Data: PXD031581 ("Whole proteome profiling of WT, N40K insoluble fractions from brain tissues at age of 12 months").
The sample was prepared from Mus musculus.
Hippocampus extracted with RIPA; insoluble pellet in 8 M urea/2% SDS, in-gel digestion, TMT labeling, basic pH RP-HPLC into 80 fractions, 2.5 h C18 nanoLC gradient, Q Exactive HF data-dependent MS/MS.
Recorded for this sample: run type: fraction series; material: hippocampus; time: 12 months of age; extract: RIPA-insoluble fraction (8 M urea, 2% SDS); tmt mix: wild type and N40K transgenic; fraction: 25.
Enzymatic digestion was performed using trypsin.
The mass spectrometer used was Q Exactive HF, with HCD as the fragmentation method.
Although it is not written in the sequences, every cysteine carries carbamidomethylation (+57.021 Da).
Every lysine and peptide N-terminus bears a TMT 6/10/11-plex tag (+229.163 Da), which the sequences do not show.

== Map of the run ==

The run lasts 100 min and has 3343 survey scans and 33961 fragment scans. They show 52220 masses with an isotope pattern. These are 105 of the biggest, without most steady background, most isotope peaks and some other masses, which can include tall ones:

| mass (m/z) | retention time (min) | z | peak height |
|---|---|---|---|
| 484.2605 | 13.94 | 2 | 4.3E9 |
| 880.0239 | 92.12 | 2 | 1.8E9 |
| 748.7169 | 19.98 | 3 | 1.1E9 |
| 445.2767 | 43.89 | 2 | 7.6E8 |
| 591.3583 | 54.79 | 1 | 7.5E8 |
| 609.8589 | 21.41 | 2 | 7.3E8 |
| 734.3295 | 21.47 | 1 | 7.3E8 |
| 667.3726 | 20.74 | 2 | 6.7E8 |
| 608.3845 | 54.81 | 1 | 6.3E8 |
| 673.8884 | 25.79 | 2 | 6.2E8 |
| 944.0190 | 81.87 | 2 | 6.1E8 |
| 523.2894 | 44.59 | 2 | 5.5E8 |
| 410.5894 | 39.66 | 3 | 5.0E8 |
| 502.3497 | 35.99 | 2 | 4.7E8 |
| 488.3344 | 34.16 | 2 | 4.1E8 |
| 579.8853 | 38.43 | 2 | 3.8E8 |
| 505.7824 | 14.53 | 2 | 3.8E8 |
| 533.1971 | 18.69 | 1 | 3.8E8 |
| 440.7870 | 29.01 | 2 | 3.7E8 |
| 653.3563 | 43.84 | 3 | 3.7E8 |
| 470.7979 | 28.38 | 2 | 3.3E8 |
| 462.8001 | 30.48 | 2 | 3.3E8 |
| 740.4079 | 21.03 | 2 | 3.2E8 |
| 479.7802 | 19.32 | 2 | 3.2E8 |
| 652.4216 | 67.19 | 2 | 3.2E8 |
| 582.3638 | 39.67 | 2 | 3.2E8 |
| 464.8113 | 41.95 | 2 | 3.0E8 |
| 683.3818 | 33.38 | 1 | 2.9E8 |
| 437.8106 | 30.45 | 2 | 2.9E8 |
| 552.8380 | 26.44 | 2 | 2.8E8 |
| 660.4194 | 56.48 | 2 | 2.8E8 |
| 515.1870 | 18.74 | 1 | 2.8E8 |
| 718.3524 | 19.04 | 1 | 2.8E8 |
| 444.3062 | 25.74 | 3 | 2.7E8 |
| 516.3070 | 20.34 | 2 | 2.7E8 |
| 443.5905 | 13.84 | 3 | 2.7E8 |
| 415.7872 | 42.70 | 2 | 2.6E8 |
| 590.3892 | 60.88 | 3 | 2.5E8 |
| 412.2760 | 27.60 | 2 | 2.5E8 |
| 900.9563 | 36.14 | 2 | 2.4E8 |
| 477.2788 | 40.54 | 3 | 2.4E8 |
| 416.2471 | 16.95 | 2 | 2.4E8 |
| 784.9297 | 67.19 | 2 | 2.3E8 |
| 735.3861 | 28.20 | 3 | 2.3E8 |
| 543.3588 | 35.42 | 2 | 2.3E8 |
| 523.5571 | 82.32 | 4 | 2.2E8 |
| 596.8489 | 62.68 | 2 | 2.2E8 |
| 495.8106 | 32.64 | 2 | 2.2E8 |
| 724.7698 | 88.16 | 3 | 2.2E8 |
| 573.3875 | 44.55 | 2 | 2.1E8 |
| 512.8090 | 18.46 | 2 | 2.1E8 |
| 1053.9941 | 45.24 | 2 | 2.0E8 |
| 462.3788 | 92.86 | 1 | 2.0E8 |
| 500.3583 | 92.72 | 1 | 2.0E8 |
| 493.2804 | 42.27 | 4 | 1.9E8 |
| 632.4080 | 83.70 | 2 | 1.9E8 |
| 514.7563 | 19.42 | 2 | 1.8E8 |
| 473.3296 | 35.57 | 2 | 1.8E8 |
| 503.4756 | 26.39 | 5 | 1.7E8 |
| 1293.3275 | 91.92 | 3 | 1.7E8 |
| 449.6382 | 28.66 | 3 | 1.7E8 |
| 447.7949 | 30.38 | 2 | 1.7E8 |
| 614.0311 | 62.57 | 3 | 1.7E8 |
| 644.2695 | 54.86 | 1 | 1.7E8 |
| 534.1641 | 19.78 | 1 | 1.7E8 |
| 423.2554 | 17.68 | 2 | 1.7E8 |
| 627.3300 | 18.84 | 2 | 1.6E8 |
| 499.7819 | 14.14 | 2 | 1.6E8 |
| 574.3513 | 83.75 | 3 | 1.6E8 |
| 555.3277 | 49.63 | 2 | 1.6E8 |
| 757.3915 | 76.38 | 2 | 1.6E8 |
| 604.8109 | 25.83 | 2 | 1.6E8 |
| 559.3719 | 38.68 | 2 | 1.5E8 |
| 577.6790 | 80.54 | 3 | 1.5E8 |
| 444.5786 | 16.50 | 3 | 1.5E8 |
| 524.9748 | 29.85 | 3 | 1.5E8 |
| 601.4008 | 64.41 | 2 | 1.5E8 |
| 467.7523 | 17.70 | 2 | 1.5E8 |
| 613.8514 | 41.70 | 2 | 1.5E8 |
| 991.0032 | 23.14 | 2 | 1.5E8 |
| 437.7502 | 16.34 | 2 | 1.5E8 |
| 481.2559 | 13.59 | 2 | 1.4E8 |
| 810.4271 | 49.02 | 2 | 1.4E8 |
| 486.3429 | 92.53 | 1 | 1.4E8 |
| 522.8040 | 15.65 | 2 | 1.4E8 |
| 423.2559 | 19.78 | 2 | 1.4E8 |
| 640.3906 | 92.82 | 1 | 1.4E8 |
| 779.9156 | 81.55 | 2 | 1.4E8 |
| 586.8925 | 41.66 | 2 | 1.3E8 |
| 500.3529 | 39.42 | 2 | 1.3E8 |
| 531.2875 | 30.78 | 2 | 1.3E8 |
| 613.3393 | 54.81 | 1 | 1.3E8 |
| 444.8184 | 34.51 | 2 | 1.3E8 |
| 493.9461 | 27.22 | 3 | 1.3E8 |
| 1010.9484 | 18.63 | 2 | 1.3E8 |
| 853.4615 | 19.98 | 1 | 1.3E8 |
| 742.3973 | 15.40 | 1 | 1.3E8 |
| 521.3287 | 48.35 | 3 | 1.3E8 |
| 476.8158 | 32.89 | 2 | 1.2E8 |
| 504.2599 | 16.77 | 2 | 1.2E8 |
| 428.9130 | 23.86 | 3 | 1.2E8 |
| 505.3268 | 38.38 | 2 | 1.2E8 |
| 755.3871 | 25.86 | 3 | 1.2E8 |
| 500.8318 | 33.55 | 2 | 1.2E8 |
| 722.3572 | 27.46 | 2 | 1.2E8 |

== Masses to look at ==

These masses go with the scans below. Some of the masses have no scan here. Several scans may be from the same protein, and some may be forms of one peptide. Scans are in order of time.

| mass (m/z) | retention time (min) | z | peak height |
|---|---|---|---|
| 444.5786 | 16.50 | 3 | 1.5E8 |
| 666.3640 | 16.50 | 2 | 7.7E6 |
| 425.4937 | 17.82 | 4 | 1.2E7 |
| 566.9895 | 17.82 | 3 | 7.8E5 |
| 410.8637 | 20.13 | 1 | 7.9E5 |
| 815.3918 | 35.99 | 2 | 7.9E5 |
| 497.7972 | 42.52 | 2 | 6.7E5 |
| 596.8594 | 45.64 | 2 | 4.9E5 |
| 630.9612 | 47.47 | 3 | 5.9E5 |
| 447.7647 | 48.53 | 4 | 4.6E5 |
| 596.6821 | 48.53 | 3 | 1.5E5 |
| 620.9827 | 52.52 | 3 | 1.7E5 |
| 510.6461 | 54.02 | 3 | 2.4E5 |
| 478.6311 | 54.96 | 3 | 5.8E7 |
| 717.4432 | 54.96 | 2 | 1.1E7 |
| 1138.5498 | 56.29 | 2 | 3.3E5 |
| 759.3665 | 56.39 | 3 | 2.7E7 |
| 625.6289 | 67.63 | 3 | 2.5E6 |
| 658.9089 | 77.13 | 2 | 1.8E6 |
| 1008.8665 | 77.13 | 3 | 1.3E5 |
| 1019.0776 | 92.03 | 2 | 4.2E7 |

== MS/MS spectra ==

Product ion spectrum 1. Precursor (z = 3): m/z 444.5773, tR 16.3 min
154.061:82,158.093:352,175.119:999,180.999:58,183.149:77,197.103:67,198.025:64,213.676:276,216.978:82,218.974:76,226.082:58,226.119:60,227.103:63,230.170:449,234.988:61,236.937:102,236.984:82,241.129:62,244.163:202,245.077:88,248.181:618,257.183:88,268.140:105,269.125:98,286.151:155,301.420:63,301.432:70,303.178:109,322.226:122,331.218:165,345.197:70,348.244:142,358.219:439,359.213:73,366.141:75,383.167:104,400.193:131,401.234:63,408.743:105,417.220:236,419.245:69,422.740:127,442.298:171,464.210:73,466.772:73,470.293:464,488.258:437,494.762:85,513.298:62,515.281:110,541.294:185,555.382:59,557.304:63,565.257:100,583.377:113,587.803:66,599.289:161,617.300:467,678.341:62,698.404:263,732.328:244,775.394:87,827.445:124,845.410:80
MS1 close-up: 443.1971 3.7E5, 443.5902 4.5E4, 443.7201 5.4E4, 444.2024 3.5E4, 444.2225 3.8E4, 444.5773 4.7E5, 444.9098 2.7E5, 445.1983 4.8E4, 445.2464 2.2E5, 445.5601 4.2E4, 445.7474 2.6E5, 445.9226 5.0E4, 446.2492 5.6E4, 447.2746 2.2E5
Proposed sequence: TRIDEANQR - 0.90
Peak annotations:
y1: 175.12
y2: 303.18
y3: 417.22
y4: 488.26
y5: 617.30
y6: 732.33
y7: 845.41
b1: 331.22
b2^2+: 244.16
b4^2+: 358.22
b5^2+: 422.74
b7^2+: 515.28
y1-NH3: 158.09
y2-NH3: 286.15
y3-NH3: 400.19
y5-H2O: 599.29
b2-NH3: 470.29
b3-NH3: 583.38
b4-NH3: 698.40
b5-NH3: 827.45
DE internal: 245.08
whole tag: 230.17

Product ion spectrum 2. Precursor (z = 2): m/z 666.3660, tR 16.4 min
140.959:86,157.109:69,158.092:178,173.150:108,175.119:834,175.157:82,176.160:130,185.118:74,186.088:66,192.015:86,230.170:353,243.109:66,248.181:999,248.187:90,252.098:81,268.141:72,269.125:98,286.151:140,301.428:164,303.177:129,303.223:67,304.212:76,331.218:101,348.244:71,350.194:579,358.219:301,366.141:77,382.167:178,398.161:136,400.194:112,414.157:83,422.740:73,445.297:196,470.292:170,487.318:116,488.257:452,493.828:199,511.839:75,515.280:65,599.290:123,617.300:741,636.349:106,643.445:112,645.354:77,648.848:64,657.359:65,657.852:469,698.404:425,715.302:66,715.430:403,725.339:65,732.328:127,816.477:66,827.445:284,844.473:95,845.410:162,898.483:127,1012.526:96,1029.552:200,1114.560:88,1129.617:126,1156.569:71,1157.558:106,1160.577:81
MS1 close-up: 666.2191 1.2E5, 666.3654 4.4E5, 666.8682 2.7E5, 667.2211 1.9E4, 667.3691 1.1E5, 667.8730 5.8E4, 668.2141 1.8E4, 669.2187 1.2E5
The same neutral mass as scan 1, at another charge and at about the same time. Recurring here: that scan's b5^2+, b7^2+, y1, y2, y4, y5, y6 and y7.
Proposed sequence: TRIDEANQR - 0.99
Peak annotations:
y1: 175.12
y2: 303.18
y4: 488.26
y5: 617.30
y6: 732.33
y7: 845.41
b1: 331.22
b2: 487.32
b4: 715.43
b4^2+: 358.22
b5: 844.47
b5^2+: 422.74
b7: 1029.55
b7^2+: 515.28
y1-H2O: 157.11
y1-NH3: 158.09
y2-NH3: 286.15
y3-NH3: 400.19
y5-H2O: 599.29
y6-NH3: 715.30
b2-NH3: 470.29
b4-NH3: 698.40
b5-NH3: 827.45
b6-NH3: 898.48
b7-NH3: 1012.53
a1: 303.22
a5: 816.48
precursor-H2O^2+: 657.36
precursor-NH3^2+: 657.85
AN internal: 186.09
NQ internal: 243.11
whole tag: 230.17

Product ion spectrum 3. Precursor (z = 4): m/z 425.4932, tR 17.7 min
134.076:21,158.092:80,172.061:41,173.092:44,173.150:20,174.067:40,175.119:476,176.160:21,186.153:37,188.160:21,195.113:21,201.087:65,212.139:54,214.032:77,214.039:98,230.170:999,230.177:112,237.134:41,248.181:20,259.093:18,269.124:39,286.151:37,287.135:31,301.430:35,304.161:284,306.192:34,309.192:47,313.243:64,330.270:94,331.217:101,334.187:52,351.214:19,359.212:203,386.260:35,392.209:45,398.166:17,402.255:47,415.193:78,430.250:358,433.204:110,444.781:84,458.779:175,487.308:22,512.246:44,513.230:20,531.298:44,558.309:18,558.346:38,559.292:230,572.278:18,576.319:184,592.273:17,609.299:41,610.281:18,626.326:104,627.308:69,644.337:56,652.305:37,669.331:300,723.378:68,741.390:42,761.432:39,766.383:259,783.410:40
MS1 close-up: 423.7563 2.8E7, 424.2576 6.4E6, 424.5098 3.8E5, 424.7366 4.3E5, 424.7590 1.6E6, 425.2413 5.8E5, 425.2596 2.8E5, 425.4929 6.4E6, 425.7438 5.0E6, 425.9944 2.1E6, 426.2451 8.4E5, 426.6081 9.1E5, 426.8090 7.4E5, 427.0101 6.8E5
Proposed sequence: EAEKPPREER - 0.99
Peak annotations:
y1: 175.12
y2: 304.16
y3: 433.20
y6: 783.41
y6^2+: 392.21
b1: 359.21
b2: 430.25
b3: 559.29
b4^2+: 458.78
y1-NH3: 158.09
y2-H2O: 286.15
y2-NH3: 287.14
y3-H2O: 415.19
y4-NH3: 572.28
y5-NH3: 669.33
y6-NH3: 766.38
a1: 331.22
a2: 402.26
a3: 531.30
AE-CO internal: 173.09
PP internal: 195.11
AE internal: 201.09
EE internal: 259.09
PPR internal: 351.21
EK internal: 487.31
PREE internal: 512.25
AEK internal: 558.35
PPREE internal: 609.30
whole tag: 230.17

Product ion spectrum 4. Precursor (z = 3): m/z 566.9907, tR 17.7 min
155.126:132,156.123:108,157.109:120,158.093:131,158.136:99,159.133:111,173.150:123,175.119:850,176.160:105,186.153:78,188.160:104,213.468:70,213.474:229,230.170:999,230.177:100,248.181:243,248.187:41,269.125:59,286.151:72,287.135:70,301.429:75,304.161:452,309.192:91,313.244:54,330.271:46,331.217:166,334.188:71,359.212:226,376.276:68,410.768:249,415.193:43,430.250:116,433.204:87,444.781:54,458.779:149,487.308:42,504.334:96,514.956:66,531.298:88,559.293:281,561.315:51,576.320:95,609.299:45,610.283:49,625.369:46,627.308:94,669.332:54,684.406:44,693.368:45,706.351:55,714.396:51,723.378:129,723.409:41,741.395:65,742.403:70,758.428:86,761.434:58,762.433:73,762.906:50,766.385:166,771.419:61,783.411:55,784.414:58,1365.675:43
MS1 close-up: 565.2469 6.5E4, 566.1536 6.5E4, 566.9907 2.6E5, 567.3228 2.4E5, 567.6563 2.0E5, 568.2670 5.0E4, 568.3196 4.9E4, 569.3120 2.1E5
Same neutral mass as scan 3, in a different charge state and at about the same time. The peaks in common include that scan's b1, b2, b3, b4^2+, y1, y2, y3 and y6.
Proposed sequence: EAEKPPREER - 0.99
Peak annotations:
y1: 175.12
y2: 304.16
y3: 433.20
y6: 783.41
b1: 359.21
b2: 430.25
b3: 559.29
b4^2+: 458.78
y1-H2O: 157.11
y1-NH3: 158.09
y2-H2O: 286.15
y2-NH3: 287.14
y3-H2O: 415.19
y5-NH3: 669.33
y6-NH3: 766.39
b7-NH3^2+: 625.37
a1: 331.22
a3: 531.30
precursor-NH3^3+: 561.32
PPREE internal: 609.30
whole tag: 230.17

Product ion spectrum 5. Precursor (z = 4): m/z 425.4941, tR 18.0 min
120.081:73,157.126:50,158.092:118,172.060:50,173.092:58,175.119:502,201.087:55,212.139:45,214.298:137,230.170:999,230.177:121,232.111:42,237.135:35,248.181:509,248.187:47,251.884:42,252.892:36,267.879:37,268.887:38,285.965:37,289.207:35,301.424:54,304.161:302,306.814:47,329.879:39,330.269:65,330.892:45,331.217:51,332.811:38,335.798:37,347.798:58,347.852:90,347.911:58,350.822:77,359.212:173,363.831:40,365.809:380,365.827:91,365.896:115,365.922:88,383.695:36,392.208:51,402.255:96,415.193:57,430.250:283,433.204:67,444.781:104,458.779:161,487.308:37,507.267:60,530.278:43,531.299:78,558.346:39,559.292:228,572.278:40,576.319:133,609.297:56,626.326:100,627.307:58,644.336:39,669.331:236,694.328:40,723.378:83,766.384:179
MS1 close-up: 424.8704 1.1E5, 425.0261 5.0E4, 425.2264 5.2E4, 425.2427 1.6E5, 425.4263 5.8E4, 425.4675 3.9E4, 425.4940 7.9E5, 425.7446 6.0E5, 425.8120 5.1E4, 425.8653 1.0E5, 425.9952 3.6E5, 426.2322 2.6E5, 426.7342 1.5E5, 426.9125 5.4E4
The same neutral mass as scan 4, in a different charge state and at about the same time. Shared peaks include that scan's b1, b2, b3, b4^2+, y1, y2 and y3.
Proposed sequence: EAEKPPREER - 0.99
Peak annotations:
y1: 175.12
y2: 304.16
y3: 433.20
y6^2+: 392.21
b1: 359.21
b2: 430.25
b3: 559.29
b4^2+: 458.78
y1-NH3: 158.09
y3-H2O: 415.19
y4-NH3: 572.28
y5-NH3: 669.33
y6-NH3: 766.38
y6-NH3^2+: 383.70
a1: 331.22
a2: 402.26
a3: 531.30
AEK internal: 558.35
PPREE internal: 609.30
whole tag: 230.17

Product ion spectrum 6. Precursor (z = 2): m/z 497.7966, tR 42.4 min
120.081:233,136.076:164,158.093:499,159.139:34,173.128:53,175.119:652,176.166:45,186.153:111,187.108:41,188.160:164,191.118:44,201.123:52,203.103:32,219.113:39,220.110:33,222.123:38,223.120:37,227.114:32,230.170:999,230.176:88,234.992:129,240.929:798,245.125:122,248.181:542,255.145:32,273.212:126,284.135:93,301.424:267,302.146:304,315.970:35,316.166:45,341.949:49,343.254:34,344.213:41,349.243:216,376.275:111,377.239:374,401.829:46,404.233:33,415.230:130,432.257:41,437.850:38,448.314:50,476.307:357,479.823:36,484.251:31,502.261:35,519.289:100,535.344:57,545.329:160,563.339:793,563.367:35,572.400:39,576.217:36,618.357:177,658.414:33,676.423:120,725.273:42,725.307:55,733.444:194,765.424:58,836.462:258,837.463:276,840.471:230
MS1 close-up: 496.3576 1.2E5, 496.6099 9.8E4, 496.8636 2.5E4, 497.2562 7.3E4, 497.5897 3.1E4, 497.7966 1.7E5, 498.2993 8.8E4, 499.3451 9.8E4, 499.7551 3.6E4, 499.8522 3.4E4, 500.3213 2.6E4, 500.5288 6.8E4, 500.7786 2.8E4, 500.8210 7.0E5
Proposed sequence: FVSIGSR - 0.95
Peak annotations:
y1: 175.12
y4: 432.26
y5: 519.29
y6: 618.36
b1: 377.24
b2: 476.31
b3: 563.34
b4: 676.42
b5: 733.44
y1-NH3: 158.09
y2-NH3: 245.13
y3-NH3: 302.15
y4-NH3: 415.23
y5-NH3: 502.26
b3-H2O: 545.33
b4-H2O: 658.41
a1: 349.24
a2: 448.31
a3: 535.34
SI-CO internal: 173.13
VS internal: 187.11
SI internal: 201.12
immonium F: 120.08
whole tag: 230.17

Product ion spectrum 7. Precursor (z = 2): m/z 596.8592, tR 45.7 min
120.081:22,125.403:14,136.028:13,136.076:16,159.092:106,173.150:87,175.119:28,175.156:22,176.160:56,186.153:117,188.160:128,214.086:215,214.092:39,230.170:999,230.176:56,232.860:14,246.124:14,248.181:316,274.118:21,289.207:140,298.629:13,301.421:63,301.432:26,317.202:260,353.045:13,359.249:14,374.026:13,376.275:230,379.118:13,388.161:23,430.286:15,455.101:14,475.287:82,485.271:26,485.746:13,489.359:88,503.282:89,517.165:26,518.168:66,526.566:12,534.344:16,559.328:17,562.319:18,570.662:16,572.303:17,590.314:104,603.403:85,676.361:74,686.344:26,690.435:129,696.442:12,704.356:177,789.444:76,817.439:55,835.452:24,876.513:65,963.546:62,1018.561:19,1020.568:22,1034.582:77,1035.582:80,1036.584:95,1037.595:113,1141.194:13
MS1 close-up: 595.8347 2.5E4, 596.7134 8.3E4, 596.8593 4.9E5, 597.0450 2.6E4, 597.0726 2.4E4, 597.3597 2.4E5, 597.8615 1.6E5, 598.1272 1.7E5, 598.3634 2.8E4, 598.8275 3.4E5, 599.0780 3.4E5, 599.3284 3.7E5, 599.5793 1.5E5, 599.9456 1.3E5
Proposed sequence: SWSLGGK - 0.85
Peak annotations:
y1: 376.28
y4: 603.40
y5: 690.44
y6: 876.51
b1: 317.20
b2: 503.28
b3: 590.31
b6: 817.44
y1-NH3: 359.25
b2-H2O: 485.27
b3-H2O: 572.30
a1: 289.21
a2: 475.29
a3: 562.32
a6: 789.44
immonium W: 159.09
whole tag: 230.17

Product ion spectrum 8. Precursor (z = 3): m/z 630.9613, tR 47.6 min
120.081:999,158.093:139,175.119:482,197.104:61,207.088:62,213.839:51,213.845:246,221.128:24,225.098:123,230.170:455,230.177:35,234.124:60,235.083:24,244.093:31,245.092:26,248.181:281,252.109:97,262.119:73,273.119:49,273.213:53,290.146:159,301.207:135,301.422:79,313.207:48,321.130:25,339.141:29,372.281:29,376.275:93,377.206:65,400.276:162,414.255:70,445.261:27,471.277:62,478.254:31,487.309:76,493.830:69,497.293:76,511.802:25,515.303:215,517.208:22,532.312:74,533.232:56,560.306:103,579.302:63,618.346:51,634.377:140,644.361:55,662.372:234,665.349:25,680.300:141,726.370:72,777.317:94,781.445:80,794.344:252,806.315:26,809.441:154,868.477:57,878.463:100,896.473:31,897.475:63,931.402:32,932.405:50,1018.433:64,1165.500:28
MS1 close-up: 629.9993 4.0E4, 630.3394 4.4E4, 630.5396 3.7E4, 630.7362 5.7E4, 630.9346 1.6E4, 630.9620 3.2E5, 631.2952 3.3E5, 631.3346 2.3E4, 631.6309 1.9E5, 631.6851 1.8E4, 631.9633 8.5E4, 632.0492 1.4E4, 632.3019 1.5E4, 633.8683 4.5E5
Proposed sequence: M(+15.99)TTFFSHNFNEDR - 0.99
Peak annotations:
y1: 175.12
y2: 290.15
y4: 533.23
y5: 680.30
y6: 794.34
y7: 931.40
y8: 1018.43
y9: 1165.50
b1: 377.21
b2: 478.25
b3: 579.30
b4: 726.37
y1-NH3: 158.09
y2-NH3: 273.12
y6-NH3: 777.32
b2-CH4SO: 414.26
b3-CH4SO: 515.30
b4-CH4SO: 662.37
b5-CH4SO: 809.44
b6-CH4SO: 896.47
SHN-H2O internal: 321.13
SHN internal: 339.14
immonium F: 120.08
whole tag: 230.17

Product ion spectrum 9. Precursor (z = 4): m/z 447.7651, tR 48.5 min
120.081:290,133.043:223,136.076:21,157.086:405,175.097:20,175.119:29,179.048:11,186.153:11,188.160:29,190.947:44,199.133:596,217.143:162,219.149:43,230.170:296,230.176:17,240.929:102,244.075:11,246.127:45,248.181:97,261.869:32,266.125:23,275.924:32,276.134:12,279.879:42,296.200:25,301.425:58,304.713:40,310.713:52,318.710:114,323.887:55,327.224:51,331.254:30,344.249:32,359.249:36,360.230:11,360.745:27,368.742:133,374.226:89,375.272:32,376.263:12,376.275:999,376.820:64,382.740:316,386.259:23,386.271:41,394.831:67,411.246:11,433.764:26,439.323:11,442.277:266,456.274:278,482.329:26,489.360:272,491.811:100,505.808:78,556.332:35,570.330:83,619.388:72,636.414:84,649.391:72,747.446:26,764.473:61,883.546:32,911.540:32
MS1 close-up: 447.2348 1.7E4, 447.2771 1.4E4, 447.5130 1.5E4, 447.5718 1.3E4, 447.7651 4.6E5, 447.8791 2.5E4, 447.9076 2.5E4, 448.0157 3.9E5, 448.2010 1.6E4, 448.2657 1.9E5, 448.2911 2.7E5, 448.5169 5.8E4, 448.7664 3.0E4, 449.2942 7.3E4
Proposed sequence: RIHQFVECLK - 0.99
Peak annotations:
y1: 376.28
y2: 489.36
y3: 649.39
b1: 386.27
b3: 636.41
b3^2+: 318.71
b4: 764.47
b4^2+: 382.74
b5: 911.54
b5^2+: 456.27
b6^2+: 505.81
b7^2+: 570.33
y1-NH3: 359.25
b2-NH3: 482.33
b3-NH3: 619.39
b4-NH3: 747.45
b4-NH3^2+: 374.23
a5: 883.55
HQ internal: 266.13
QF internal: 276.13
immonium F: 120.08
immonium C(cam): 133.04
whole tag: 230.17

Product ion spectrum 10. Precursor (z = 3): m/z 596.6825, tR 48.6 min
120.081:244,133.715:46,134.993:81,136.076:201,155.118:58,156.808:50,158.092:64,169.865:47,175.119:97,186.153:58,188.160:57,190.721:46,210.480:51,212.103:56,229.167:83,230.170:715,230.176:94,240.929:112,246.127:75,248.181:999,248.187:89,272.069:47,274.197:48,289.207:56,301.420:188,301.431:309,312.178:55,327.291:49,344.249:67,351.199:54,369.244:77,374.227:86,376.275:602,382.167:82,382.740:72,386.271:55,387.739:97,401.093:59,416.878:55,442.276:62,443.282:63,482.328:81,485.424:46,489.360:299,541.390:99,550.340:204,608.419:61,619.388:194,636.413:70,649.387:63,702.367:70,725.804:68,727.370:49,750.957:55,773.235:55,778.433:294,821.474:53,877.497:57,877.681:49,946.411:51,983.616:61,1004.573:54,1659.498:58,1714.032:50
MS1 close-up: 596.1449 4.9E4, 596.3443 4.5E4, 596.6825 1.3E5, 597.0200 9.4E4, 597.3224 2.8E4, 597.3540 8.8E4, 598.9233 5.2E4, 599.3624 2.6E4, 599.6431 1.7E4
Same neutral mass as scan 9, at another charge and at about the same time. Shared peaks include that scan's b1, b3, b4^2+, y1, y2 and y3.
Proposed sequence: RIHQFVECLK - 0.99
Peak annotations:
y1: 376.28
y2: 489.36
y3: 649.39
y4: 778.43
y5: 877.50
b1: 386.27
b3: 636.41
b4^2+: 382.74
b2-NH3: 482.33
b3-NH3: 619.39
b4-NH3^2+: 374.23
a3: 608.42
immonium F: 120.08
whole tag: 230.17

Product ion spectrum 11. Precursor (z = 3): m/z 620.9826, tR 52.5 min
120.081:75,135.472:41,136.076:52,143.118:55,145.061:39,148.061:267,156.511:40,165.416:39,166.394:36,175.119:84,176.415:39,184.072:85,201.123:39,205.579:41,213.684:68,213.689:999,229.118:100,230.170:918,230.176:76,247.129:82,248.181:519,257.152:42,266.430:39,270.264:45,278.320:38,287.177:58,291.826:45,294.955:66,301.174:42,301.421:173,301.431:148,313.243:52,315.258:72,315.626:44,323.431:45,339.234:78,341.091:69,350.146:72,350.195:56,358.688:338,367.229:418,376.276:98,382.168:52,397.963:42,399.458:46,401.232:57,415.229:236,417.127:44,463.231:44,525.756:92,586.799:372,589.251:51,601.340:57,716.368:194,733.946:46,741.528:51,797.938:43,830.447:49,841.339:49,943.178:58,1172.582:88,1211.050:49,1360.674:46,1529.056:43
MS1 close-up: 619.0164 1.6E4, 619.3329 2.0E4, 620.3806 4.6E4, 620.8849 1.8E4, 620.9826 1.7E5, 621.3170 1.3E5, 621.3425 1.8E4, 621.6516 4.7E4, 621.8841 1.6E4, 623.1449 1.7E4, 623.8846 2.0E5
Proposed sequence: HPHDIIDDINSGAVE - 0.99
Peak annotations:
y1: 148.06
y2: 247.13
b1: 367.23
b3: 601.34
b3^2+: 301.17
b4: 716.37
b4^2+: 358.69
b5^2+: 415.23
b8: 1172.58
b8^2+: 586.80
y2-H2O: 229.12
a1: 339.23
PHD internal: 350.15
PHDI internal: 463.23
whole tag: 230.17

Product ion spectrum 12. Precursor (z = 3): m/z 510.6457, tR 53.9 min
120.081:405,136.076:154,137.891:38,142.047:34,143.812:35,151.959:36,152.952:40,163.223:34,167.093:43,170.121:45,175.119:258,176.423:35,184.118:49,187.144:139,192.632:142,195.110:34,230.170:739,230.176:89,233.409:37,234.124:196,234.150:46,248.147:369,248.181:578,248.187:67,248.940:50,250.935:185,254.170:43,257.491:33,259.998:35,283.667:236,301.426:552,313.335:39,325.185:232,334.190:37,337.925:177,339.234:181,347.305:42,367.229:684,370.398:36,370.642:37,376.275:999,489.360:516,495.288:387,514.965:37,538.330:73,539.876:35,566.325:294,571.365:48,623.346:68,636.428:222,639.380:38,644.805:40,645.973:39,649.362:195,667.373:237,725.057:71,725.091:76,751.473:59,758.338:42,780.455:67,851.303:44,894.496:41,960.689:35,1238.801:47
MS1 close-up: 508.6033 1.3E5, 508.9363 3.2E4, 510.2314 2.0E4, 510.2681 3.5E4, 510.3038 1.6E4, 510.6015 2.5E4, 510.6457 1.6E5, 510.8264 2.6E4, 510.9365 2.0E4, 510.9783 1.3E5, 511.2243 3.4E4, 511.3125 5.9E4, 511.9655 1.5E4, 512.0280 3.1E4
Proposed sequence: HQATINFLK - 0.99
Peak annotations:
y1: 376.28
y2: 489.36
y3: 636.43
b1: 367.23
b1^2+: 184.12
b2: 495.29
b2^2+: 248.15
b3: 566.33
b3^2+: 283.67
b4: 667.37
b4^2+: 334.19
b5: 780.46
b6: 894.50
b4-H2O: 649.36
b4-H2O^2+: 325.19
a1: 339.23
a3: 538.33
a4: 639.38
immonium F: 120.08
whole tag: 230.17

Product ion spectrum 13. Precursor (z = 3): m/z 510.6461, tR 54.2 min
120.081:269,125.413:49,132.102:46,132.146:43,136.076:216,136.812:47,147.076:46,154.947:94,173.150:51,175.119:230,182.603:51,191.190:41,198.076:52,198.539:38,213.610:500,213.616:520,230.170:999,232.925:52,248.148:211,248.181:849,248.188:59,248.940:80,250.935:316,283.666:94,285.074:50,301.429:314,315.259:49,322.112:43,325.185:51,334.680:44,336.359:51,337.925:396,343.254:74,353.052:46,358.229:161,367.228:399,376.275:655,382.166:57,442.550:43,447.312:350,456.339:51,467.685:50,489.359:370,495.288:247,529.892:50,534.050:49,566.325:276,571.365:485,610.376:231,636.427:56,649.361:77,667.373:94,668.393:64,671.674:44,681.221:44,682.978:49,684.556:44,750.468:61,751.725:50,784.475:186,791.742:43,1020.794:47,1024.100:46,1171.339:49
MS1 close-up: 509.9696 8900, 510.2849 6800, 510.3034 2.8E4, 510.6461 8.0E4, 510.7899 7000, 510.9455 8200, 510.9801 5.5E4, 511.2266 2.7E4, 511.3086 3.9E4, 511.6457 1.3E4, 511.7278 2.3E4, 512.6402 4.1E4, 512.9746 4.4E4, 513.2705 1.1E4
Same precursor as scan 12 and at about the same time. The peaks in common include scan 12's b2, b2^2+, b3, b3^2+, b4, y1, y2 and y3.
Proposed sequence: HQATINFLK - 0.99
Peak annotations:
y1: 376.28
y2: 489.36
y3: 636.43
y4: 750.47
b1: 367.23
b2: 495.29
b2^2+: 248.15
b3: 566.33
b3^2+: 283.67
b4: 667.37
b4-H2O: 649.36
b4-H2O^2+: 325.19
immonium F: 120.08
whole tag: 230.17

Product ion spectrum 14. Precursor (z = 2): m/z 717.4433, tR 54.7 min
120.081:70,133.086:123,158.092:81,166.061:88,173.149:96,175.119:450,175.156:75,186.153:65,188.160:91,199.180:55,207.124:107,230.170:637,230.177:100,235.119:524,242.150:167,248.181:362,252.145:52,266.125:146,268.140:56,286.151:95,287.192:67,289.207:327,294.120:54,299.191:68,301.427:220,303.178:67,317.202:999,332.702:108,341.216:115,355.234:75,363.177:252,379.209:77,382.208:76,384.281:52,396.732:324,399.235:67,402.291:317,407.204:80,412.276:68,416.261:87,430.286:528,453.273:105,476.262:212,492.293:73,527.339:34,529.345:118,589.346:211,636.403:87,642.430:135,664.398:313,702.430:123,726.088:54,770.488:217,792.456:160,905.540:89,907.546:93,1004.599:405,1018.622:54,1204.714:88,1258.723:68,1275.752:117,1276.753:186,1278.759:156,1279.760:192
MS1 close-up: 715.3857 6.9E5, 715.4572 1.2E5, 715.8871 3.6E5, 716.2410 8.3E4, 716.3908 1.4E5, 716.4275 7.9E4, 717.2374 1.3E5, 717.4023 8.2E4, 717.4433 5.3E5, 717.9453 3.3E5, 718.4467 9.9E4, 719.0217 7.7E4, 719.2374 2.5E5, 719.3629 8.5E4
Proposed sequence: SLPHQLLLQR - 0.99
Peak annotations:
y1: 175.12
y2: 303.18
y3: 416.26
y4: 529.35
y5: 642.43
y6: 770.49
y7: 907.55
y8: 1004.60
b1: 317.20
b2: 430.29
b3: 527.34
b4: 664.40
b5: 792.46
b5^2+: 396.73
b6: 905.54
b6^2+: 453.27
b7: 1018.62
y1-NH3: 158.09
y2-NH3: 286.15
y3-NH3: 399.24
b2-H2O: 412.28
a1: 289.21
a2: 402.29
a4: 636.40
PH-CO internal: 207.12
PH internal: 235.12
QL internal: 242.15
HQ internal: 266.13
QLL internal: 355.23
PHQ internal: 363.18
HQL internal: 379.21
LPHQ internal: 476.26
HQLL internal: 492.29
PHQLL internal: 589.35
PHQLLL internal: 702.43
whole tag: 230.17

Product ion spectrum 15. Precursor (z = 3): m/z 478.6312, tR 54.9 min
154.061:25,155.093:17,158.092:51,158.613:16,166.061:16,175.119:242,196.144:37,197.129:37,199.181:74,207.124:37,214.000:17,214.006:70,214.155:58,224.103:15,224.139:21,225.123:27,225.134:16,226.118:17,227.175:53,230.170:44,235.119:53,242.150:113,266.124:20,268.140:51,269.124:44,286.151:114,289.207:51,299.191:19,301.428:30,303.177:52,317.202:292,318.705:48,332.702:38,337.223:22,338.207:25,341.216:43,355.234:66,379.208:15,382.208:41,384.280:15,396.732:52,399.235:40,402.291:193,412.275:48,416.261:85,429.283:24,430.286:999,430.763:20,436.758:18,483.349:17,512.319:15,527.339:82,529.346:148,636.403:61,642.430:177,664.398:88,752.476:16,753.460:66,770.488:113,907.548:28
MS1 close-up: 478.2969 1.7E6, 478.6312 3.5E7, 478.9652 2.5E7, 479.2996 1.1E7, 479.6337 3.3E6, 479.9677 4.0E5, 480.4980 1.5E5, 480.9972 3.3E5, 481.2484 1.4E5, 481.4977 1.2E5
Same neutral mass as scan 14, at another charge and at about the same time. The peaks in common include scan 14's b5^2+, y1, y2, y3, y4, y5, y6 and y7.
Proposed sequence: SLPHQLLLQR - 0.99
Peak annotations:
y1: 175.12
y2: 303.18
y3: 416.26
y4: 529.35
y5: 642.43
y6: 770.49
y7: 907.55
b1: 317.20
b2: 430.29
b3: 527.34
b4: 664.40
b4^2+: 332.70
b5^2+: 396.73
y1-NH3: 158.09
y2-NH3: 286.15
y3-NH3: 399.24
y4-NH3: 512.32
y6-NH3: 753.46
b2-H2O: 412.28
a1: 289.21
a2: 402.29
a4: 636.40
LL-CO internal: 199.18
PH-CO internal: 207.12
QL-CO internal: 214.16
LL internal: 227.18
PH internal: 235.12
QL internal: 242.15
HQ internal: 266.12
QLL internal: 355.23
HQL internal: 379.21
whole tag: 230.17

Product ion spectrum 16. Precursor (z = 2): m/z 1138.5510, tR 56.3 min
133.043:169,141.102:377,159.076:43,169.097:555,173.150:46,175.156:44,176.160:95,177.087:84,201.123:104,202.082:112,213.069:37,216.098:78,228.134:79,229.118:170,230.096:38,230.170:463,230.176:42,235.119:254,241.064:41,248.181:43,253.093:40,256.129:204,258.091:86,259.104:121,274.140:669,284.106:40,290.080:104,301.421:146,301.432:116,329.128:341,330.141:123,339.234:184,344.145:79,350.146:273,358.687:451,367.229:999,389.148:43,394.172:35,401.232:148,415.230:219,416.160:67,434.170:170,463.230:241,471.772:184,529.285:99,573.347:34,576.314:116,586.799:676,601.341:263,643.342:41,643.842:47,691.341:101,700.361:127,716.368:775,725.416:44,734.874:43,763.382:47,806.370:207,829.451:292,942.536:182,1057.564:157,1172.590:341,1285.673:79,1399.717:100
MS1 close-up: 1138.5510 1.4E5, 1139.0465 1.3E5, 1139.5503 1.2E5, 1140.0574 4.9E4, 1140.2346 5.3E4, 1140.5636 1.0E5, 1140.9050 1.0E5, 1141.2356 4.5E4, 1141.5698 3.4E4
Relative to scan 11, the neutral mass is about 415.16 Da heavier. Shared peaks include scan 11's b1, b3, b4 and b8.
Proposed sequence: HPHDIIDDINSGAVECPAS - 0.99
Peak annotations:
y2: 177.09
y3: 274.14
y4: 434.17
b1: 367.23
b3: 601.34
b4: 716.37
b5: 829.45
b6: 942.54
b7: 1057.56
b8: 1172.59
b9: 1285.67
b9^2+: 643.34
b10: 1399.72
b10^2+: 700.36
y2-H2O: 159.08
y3-H2O: 256.13
y4-H2O: 416.16
b11-H2O^2+: 734.87
b12-H2O^2+: 763.38
a1: 339.23
a3: 573.35
PA-CO internal: 141.10
PA internal: 169.10
DI-CO internal: 201.12
NS internal: 202.08
SGA internal: 216.10
IN internal: 228.13
DI internal: 229.12
CP-CO internal: 230.10
PH internal: 235.12
HD internal: 253.09
CP internal: 258.09
NSG internal: 259.10
EC internal: 290.08
CPA internal: 329.13
NSGA internal: 330.14
IDD internal: 344.15
PHD internal: 350.15
VEC internal: 389.15
PHDI internal: 463.23
PHDII internal: 576.31
PHDIID internal: 691.34
immonium C(cam): 133.04
whole tag: 230.17
b9^2+ M+1: 643.84

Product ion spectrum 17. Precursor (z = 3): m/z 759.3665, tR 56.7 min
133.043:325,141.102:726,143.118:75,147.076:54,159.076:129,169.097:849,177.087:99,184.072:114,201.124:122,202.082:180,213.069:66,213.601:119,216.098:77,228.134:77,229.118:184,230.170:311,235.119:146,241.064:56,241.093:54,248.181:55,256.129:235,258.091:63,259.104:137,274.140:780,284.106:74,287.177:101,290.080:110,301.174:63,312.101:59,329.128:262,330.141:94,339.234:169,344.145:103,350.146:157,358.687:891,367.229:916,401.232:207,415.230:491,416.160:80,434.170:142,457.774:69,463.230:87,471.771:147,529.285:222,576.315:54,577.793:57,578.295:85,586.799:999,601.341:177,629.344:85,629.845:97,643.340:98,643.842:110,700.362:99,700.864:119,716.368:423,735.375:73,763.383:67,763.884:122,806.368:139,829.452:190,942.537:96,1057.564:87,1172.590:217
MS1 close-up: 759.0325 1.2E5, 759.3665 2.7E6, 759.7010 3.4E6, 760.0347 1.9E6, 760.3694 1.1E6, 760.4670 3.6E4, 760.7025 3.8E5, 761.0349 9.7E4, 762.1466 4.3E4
The same neutral mass as scan 16, in a different charge state and at about the same time. The peaks in common include scan 16's b6, b7, b8, b9^2+, b10^2+, y2, y3 and y4.
Proposed sequence: HPHDIIDDINSGAVECPAS - 0.99
Peak annotations:
y2: 177.09
y3: 274.14
y4: 434.17
b1: 367.23
b3: 601.34
b3^2+: 301.17
b4: 716.37
b4^2+: 358.69
b5: 829.45
b5^2+: 415.23
b6: 942.54
b6^2+: 471.77
b7: 1057.56
b7^2+: 529.29
b8: 1172.59
b8^2+: 586.80
b9^2+: 643.34
b10^2+: 700.36
y2-H2O: 159.08
y3-H2O: 256.13
y4-H2O: 416.16
b8-H2O^2+: 577.79
b12-H2O^2+: 763.38
a1: 339.23
PA-CO internal: 141.10
PA internal: 169.10
NS-H2O internal: 184.07
DI-CO internal: 201.12
NS internal: 202.08
SGA internal: 216.10
IN internal: 228.13
DI internal: 229.12
PH internal: 235.12
NSG-H2O internal: 241.09
CP internal: 258.09
NSG internal: 259.10
EC internal: 290.08
CPA internal: 329.13
NSGA internal: 330.14
IDD internal: 344.15
PHD internal: 350.15
PHDI internal: 463.23
PHDII internal: 576.32
immonium C(cam): 133.04
whole tag: 230.17
b9^2+ M+1: 643.84
b10^2+ M+1: 700.86
b12-H2O^2+ M+1: 763.88

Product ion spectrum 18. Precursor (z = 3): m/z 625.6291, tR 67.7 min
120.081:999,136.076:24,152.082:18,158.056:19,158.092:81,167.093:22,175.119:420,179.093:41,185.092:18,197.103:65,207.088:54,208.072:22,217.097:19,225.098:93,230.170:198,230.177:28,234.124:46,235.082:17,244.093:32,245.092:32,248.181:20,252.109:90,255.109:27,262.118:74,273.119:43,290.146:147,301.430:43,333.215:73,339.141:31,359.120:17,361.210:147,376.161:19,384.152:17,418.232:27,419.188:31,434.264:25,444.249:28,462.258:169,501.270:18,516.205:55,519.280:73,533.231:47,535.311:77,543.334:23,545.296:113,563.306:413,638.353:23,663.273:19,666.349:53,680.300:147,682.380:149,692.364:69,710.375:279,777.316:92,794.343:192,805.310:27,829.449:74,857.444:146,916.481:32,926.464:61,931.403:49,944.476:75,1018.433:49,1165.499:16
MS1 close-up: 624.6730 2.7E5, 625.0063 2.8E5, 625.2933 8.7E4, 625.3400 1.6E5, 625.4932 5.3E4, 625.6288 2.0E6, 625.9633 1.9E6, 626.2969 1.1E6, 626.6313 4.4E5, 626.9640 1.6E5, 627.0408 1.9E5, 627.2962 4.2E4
Relative to scan 8, the neutral mass is about 16.00 Da lighter. Shared peaks include that scan's y1, y2, y4, y5, y6, y7, y8 and y9. Shifted by that mass: that scan's b1 to 361.21, b2 to 462.26, b3 to 563.31, b4 to 710.38.
Proposed sequence: MTTFFSHNFNEDR - 0.99
Peak annotations:
y1: 175.12
y2: 290.15
y3: 419.19
y4: 533.23
y5: 680.30
y6: 794.34
y7: 931.40
y8: 1018.43
y9: 1165.50
b1: 361.21
b2: 462.26
b3: 563.31
b4: 710.38
b5: 857.44
b6: 944.48
y1-NH3: 158.09
y2-NH3: 273.12
y4-NH3: 516.21
y5-NH3: 663.27
y6-NH3: 777.32
b2-H2O: 444.25
b3-H2O: 545.30
b4-H2O: 692.36
b6-H2O: 926.46
a1: 333.22
a2: 434.26
a3: 535.31
a4: 682.38
a5: 829.45
a6: 916.48
SH-CO internal: 197.10
SH-H2O internal: 207.09
SH internal: 225.10
NF-CO internal: 234.12
NE internal: 244.09
HN internal: 252.11
NF internal: 262.12
SHN internal: 339.14
NED internal: 359.12
NFN internal: 376.16
immonium F: 120.08
whole tag: 230.17

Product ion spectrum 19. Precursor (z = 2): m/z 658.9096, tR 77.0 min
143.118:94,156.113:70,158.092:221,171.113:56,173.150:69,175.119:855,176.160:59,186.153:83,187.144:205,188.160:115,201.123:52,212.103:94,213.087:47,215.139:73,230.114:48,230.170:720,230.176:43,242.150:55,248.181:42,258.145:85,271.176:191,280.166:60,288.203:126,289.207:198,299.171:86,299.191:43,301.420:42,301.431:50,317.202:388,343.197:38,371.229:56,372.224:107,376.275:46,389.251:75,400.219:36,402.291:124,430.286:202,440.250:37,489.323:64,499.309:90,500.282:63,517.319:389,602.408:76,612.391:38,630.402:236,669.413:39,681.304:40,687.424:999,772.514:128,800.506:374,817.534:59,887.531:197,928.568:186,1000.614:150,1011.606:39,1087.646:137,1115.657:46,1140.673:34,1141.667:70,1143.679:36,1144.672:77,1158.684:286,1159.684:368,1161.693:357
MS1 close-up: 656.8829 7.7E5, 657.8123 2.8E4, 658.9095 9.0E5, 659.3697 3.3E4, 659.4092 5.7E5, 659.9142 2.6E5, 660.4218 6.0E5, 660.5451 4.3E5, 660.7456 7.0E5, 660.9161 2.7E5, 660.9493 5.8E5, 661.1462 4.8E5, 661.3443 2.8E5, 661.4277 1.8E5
Proposed sequence: SLSLGLQTLR - 0.99
Peak annotations:
y1: 175.12
y2: 288.20
y3: 389.25
y8: 887.53
y9: 1000.61
b1: 317.20
b2: 430.29
b3: 517.32
b4: 630.40
b5: 687.42
b6: 800.51
b7: 928.57
y1-NH3: 158.09
y2-NH3: 271.18
y3-NH3: 372.22
y4-NH3: 500.28
b3-H2O: 499.31
b4-H2O: 612.39
b5-H2O: 669.41
b8-H2O: 1011.61
a1: 289.21
a2: 402.29
a3: 489.32
a4: 602.41
a6: 772.51
LG-CO internal: 143.12
LG internal: 171.11
TL-CO internal: 187.14
LS internal: 201.12
QT-H2O internal: 212.10
TL internal: 215.14
QT internal: 230.11
LQ internal: 242.15
SLG internal: 258.15
GLQ internal: 299.17
LQT internal: 343.20
LSLG internal: 371.23
GLQT internal: 400.22
whole tag: 230.17

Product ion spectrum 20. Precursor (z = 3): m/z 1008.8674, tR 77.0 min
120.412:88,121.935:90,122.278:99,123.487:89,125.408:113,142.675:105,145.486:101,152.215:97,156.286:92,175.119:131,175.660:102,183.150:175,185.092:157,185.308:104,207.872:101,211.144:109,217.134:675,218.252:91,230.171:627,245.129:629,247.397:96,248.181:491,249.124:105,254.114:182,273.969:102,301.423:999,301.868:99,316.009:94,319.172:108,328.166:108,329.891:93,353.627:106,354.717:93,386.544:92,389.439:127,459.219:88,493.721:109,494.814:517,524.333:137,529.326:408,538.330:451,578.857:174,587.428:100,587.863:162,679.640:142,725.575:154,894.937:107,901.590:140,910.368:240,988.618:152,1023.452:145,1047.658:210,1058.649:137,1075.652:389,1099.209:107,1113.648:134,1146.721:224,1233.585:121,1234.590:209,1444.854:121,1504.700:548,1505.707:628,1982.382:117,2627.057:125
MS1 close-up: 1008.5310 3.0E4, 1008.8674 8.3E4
Proposed sequence: KGVSASSVPFTPSSPLLSCSQEGSR at M+1 - 0.90
Peak annotations:
y1: 175.12
y3: 319.17
y8: 910.37
y9: 1023.45
y11: 1233.59
y14: 1504.70
b1: 587.43
b5: 901.59
b6: 988.62
b6^2+: 494.81
b7: 1075.65
b7^2+: 538.33
b8^2+: 587.86
b7-H2O^2+: 529.33
b8-H2O^2+: 578.86
a7: 1047.66
whole tag: 230.17
y11 M+1: 1234.59
y14 M+1: 1505.71

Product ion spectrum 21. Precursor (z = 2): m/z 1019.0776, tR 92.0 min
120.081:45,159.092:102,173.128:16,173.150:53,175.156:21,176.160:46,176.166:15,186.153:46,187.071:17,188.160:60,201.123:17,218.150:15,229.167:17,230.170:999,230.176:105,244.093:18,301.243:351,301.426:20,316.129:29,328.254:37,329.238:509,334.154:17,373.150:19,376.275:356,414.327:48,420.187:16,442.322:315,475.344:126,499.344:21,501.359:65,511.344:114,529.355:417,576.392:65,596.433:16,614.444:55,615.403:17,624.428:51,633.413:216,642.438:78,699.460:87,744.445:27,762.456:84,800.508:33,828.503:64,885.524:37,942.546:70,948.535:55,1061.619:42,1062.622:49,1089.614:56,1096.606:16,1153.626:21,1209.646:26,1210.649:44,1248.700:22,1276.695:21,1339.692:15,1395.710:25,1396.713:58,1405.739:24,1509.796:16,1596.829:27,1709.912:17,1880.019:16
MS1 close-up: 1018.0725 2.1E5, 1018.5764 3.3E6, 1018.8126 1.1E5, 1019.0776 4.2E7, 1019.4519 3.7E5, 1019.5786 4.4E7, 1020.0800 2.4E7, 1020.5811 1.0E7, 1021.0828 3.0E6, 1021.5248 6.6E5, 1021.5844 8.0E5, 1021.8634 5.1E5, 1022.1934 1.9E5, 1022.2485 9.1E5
Proposed sequence: VLSIGEGGFWEGTVK - 0.99
Peak annotations:
y1: 376.28
y2: 475.34
y3: 576.39
y4: 633.41
y5: 762.46
y6: 948.54
y9: 1209.65
y11: 1395.71
b1: 329.24
b2: 442.32
b3: 529.36
b4: 642.44
b5: 699.46
b6: 828.50
b7: 885.52
b8: 942.55
b9: 1089.61
y4-H2O: 615.40
y5-H2O: 744.45
b3-H2O: 511.34
b4-H2O: 624.43
a1: 301.24
a2: 414.33
a3: 501.36
a4: 614.44
a6: 800.51
a9: 1061.62
LS-CO internal: 173.13
GE internal: 187.07
LS internal: 201.12
GEG internal: 244.09
WE internal: 316.13
FW internal: 334.15
WEG internal: 373.15
immonium F: 120.08
immonium W: 159.09
whole tag: 230.17
a9 M+1: 1062.62

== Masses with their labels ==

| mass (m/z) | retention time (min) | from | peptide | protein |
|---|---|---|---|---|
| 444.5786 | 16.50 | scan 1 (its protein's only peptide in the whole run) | TRIDEANQR | Snap25 (rests on one peptide) |
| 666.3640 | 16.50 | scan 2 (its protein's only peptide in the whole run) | TRIDEANQR | Snap25 (rests on one peptide) |
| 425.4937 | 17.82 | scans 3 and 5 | EAEKPPREER | Shank3 |
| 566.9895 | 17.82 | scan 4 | EAEKPPREER | Shank3 |
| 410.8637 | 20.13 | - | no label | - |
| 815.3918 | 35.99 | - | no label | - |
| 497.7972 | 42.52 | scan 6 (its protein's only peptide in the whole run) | FVSIGSR | Nfix (rests on one peptide) |
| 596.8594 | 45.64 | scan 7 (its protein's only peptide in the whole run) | SWSLGGK | Ccdc62 (rests on one peptide) |
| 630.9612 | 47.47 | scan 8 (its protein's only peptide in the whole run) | M(+15.99)TTFFSHNFNEDR | Dmxl2 (rests on one peptide) |
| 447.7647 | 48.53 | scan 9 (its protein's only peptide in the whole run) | RIHQFVECLK | Abhd6 (rests on one peptide) |
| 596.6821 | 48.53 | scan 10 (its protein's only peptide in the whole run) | RIHQFVECLK | Abhd6 (rests on one peptide) |
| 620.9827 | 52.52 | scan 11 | HPHDIIDDINSGAVE | Rpl12 |
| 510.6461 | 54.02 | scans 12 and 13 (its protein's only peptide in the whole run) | HQATINFLK | Luzp2 (rests on one peptide) |
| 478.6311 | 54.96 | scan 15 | SLPHQLLLQR | Shank3 |
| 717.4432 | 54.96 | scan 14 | SLPHQLLLQR | Shank3 |
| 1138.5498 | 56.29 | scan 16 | HPHDIIDDINSGAVECPAS | Rpl12 |
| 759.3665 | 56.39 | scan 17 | HPHDIIDDINSGAVECPAS | Rpl12 |
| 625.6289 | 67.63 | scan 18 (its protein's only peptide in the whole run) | MTTFFSHNFNEDR | Dmxl2 (rests on one peptide) |
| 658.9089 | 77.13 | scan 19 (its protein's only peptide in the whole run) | SLSLGLQTLR | Nrip3 (rests on one peptide) |
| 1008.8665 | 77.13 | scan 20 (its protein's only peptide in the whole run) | KGVSASSVPFTPSSPLLSCSQEGSR at M+1 | Git1 (rests on one peptide) |
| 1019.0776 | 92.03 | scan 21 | VLSIGEGGFWEGTVK | Shank3 |

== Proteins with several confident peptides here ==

- Scans 3, 4, 5, 14, 15 and 21: 3 peptides of SH3 and multiple ankyrin repeat domains protein 3 (Shank3, Q4ACU6). These scans cover residues 394-403, 499-513 and 1177-1186 of its 1730 residues.
- Scans 11, 16 and 17: 2 peptides of Large ribosomal subunit protein uL11 (Rpl12, P35979). These scans cover residues 147-165 of its 165 residues.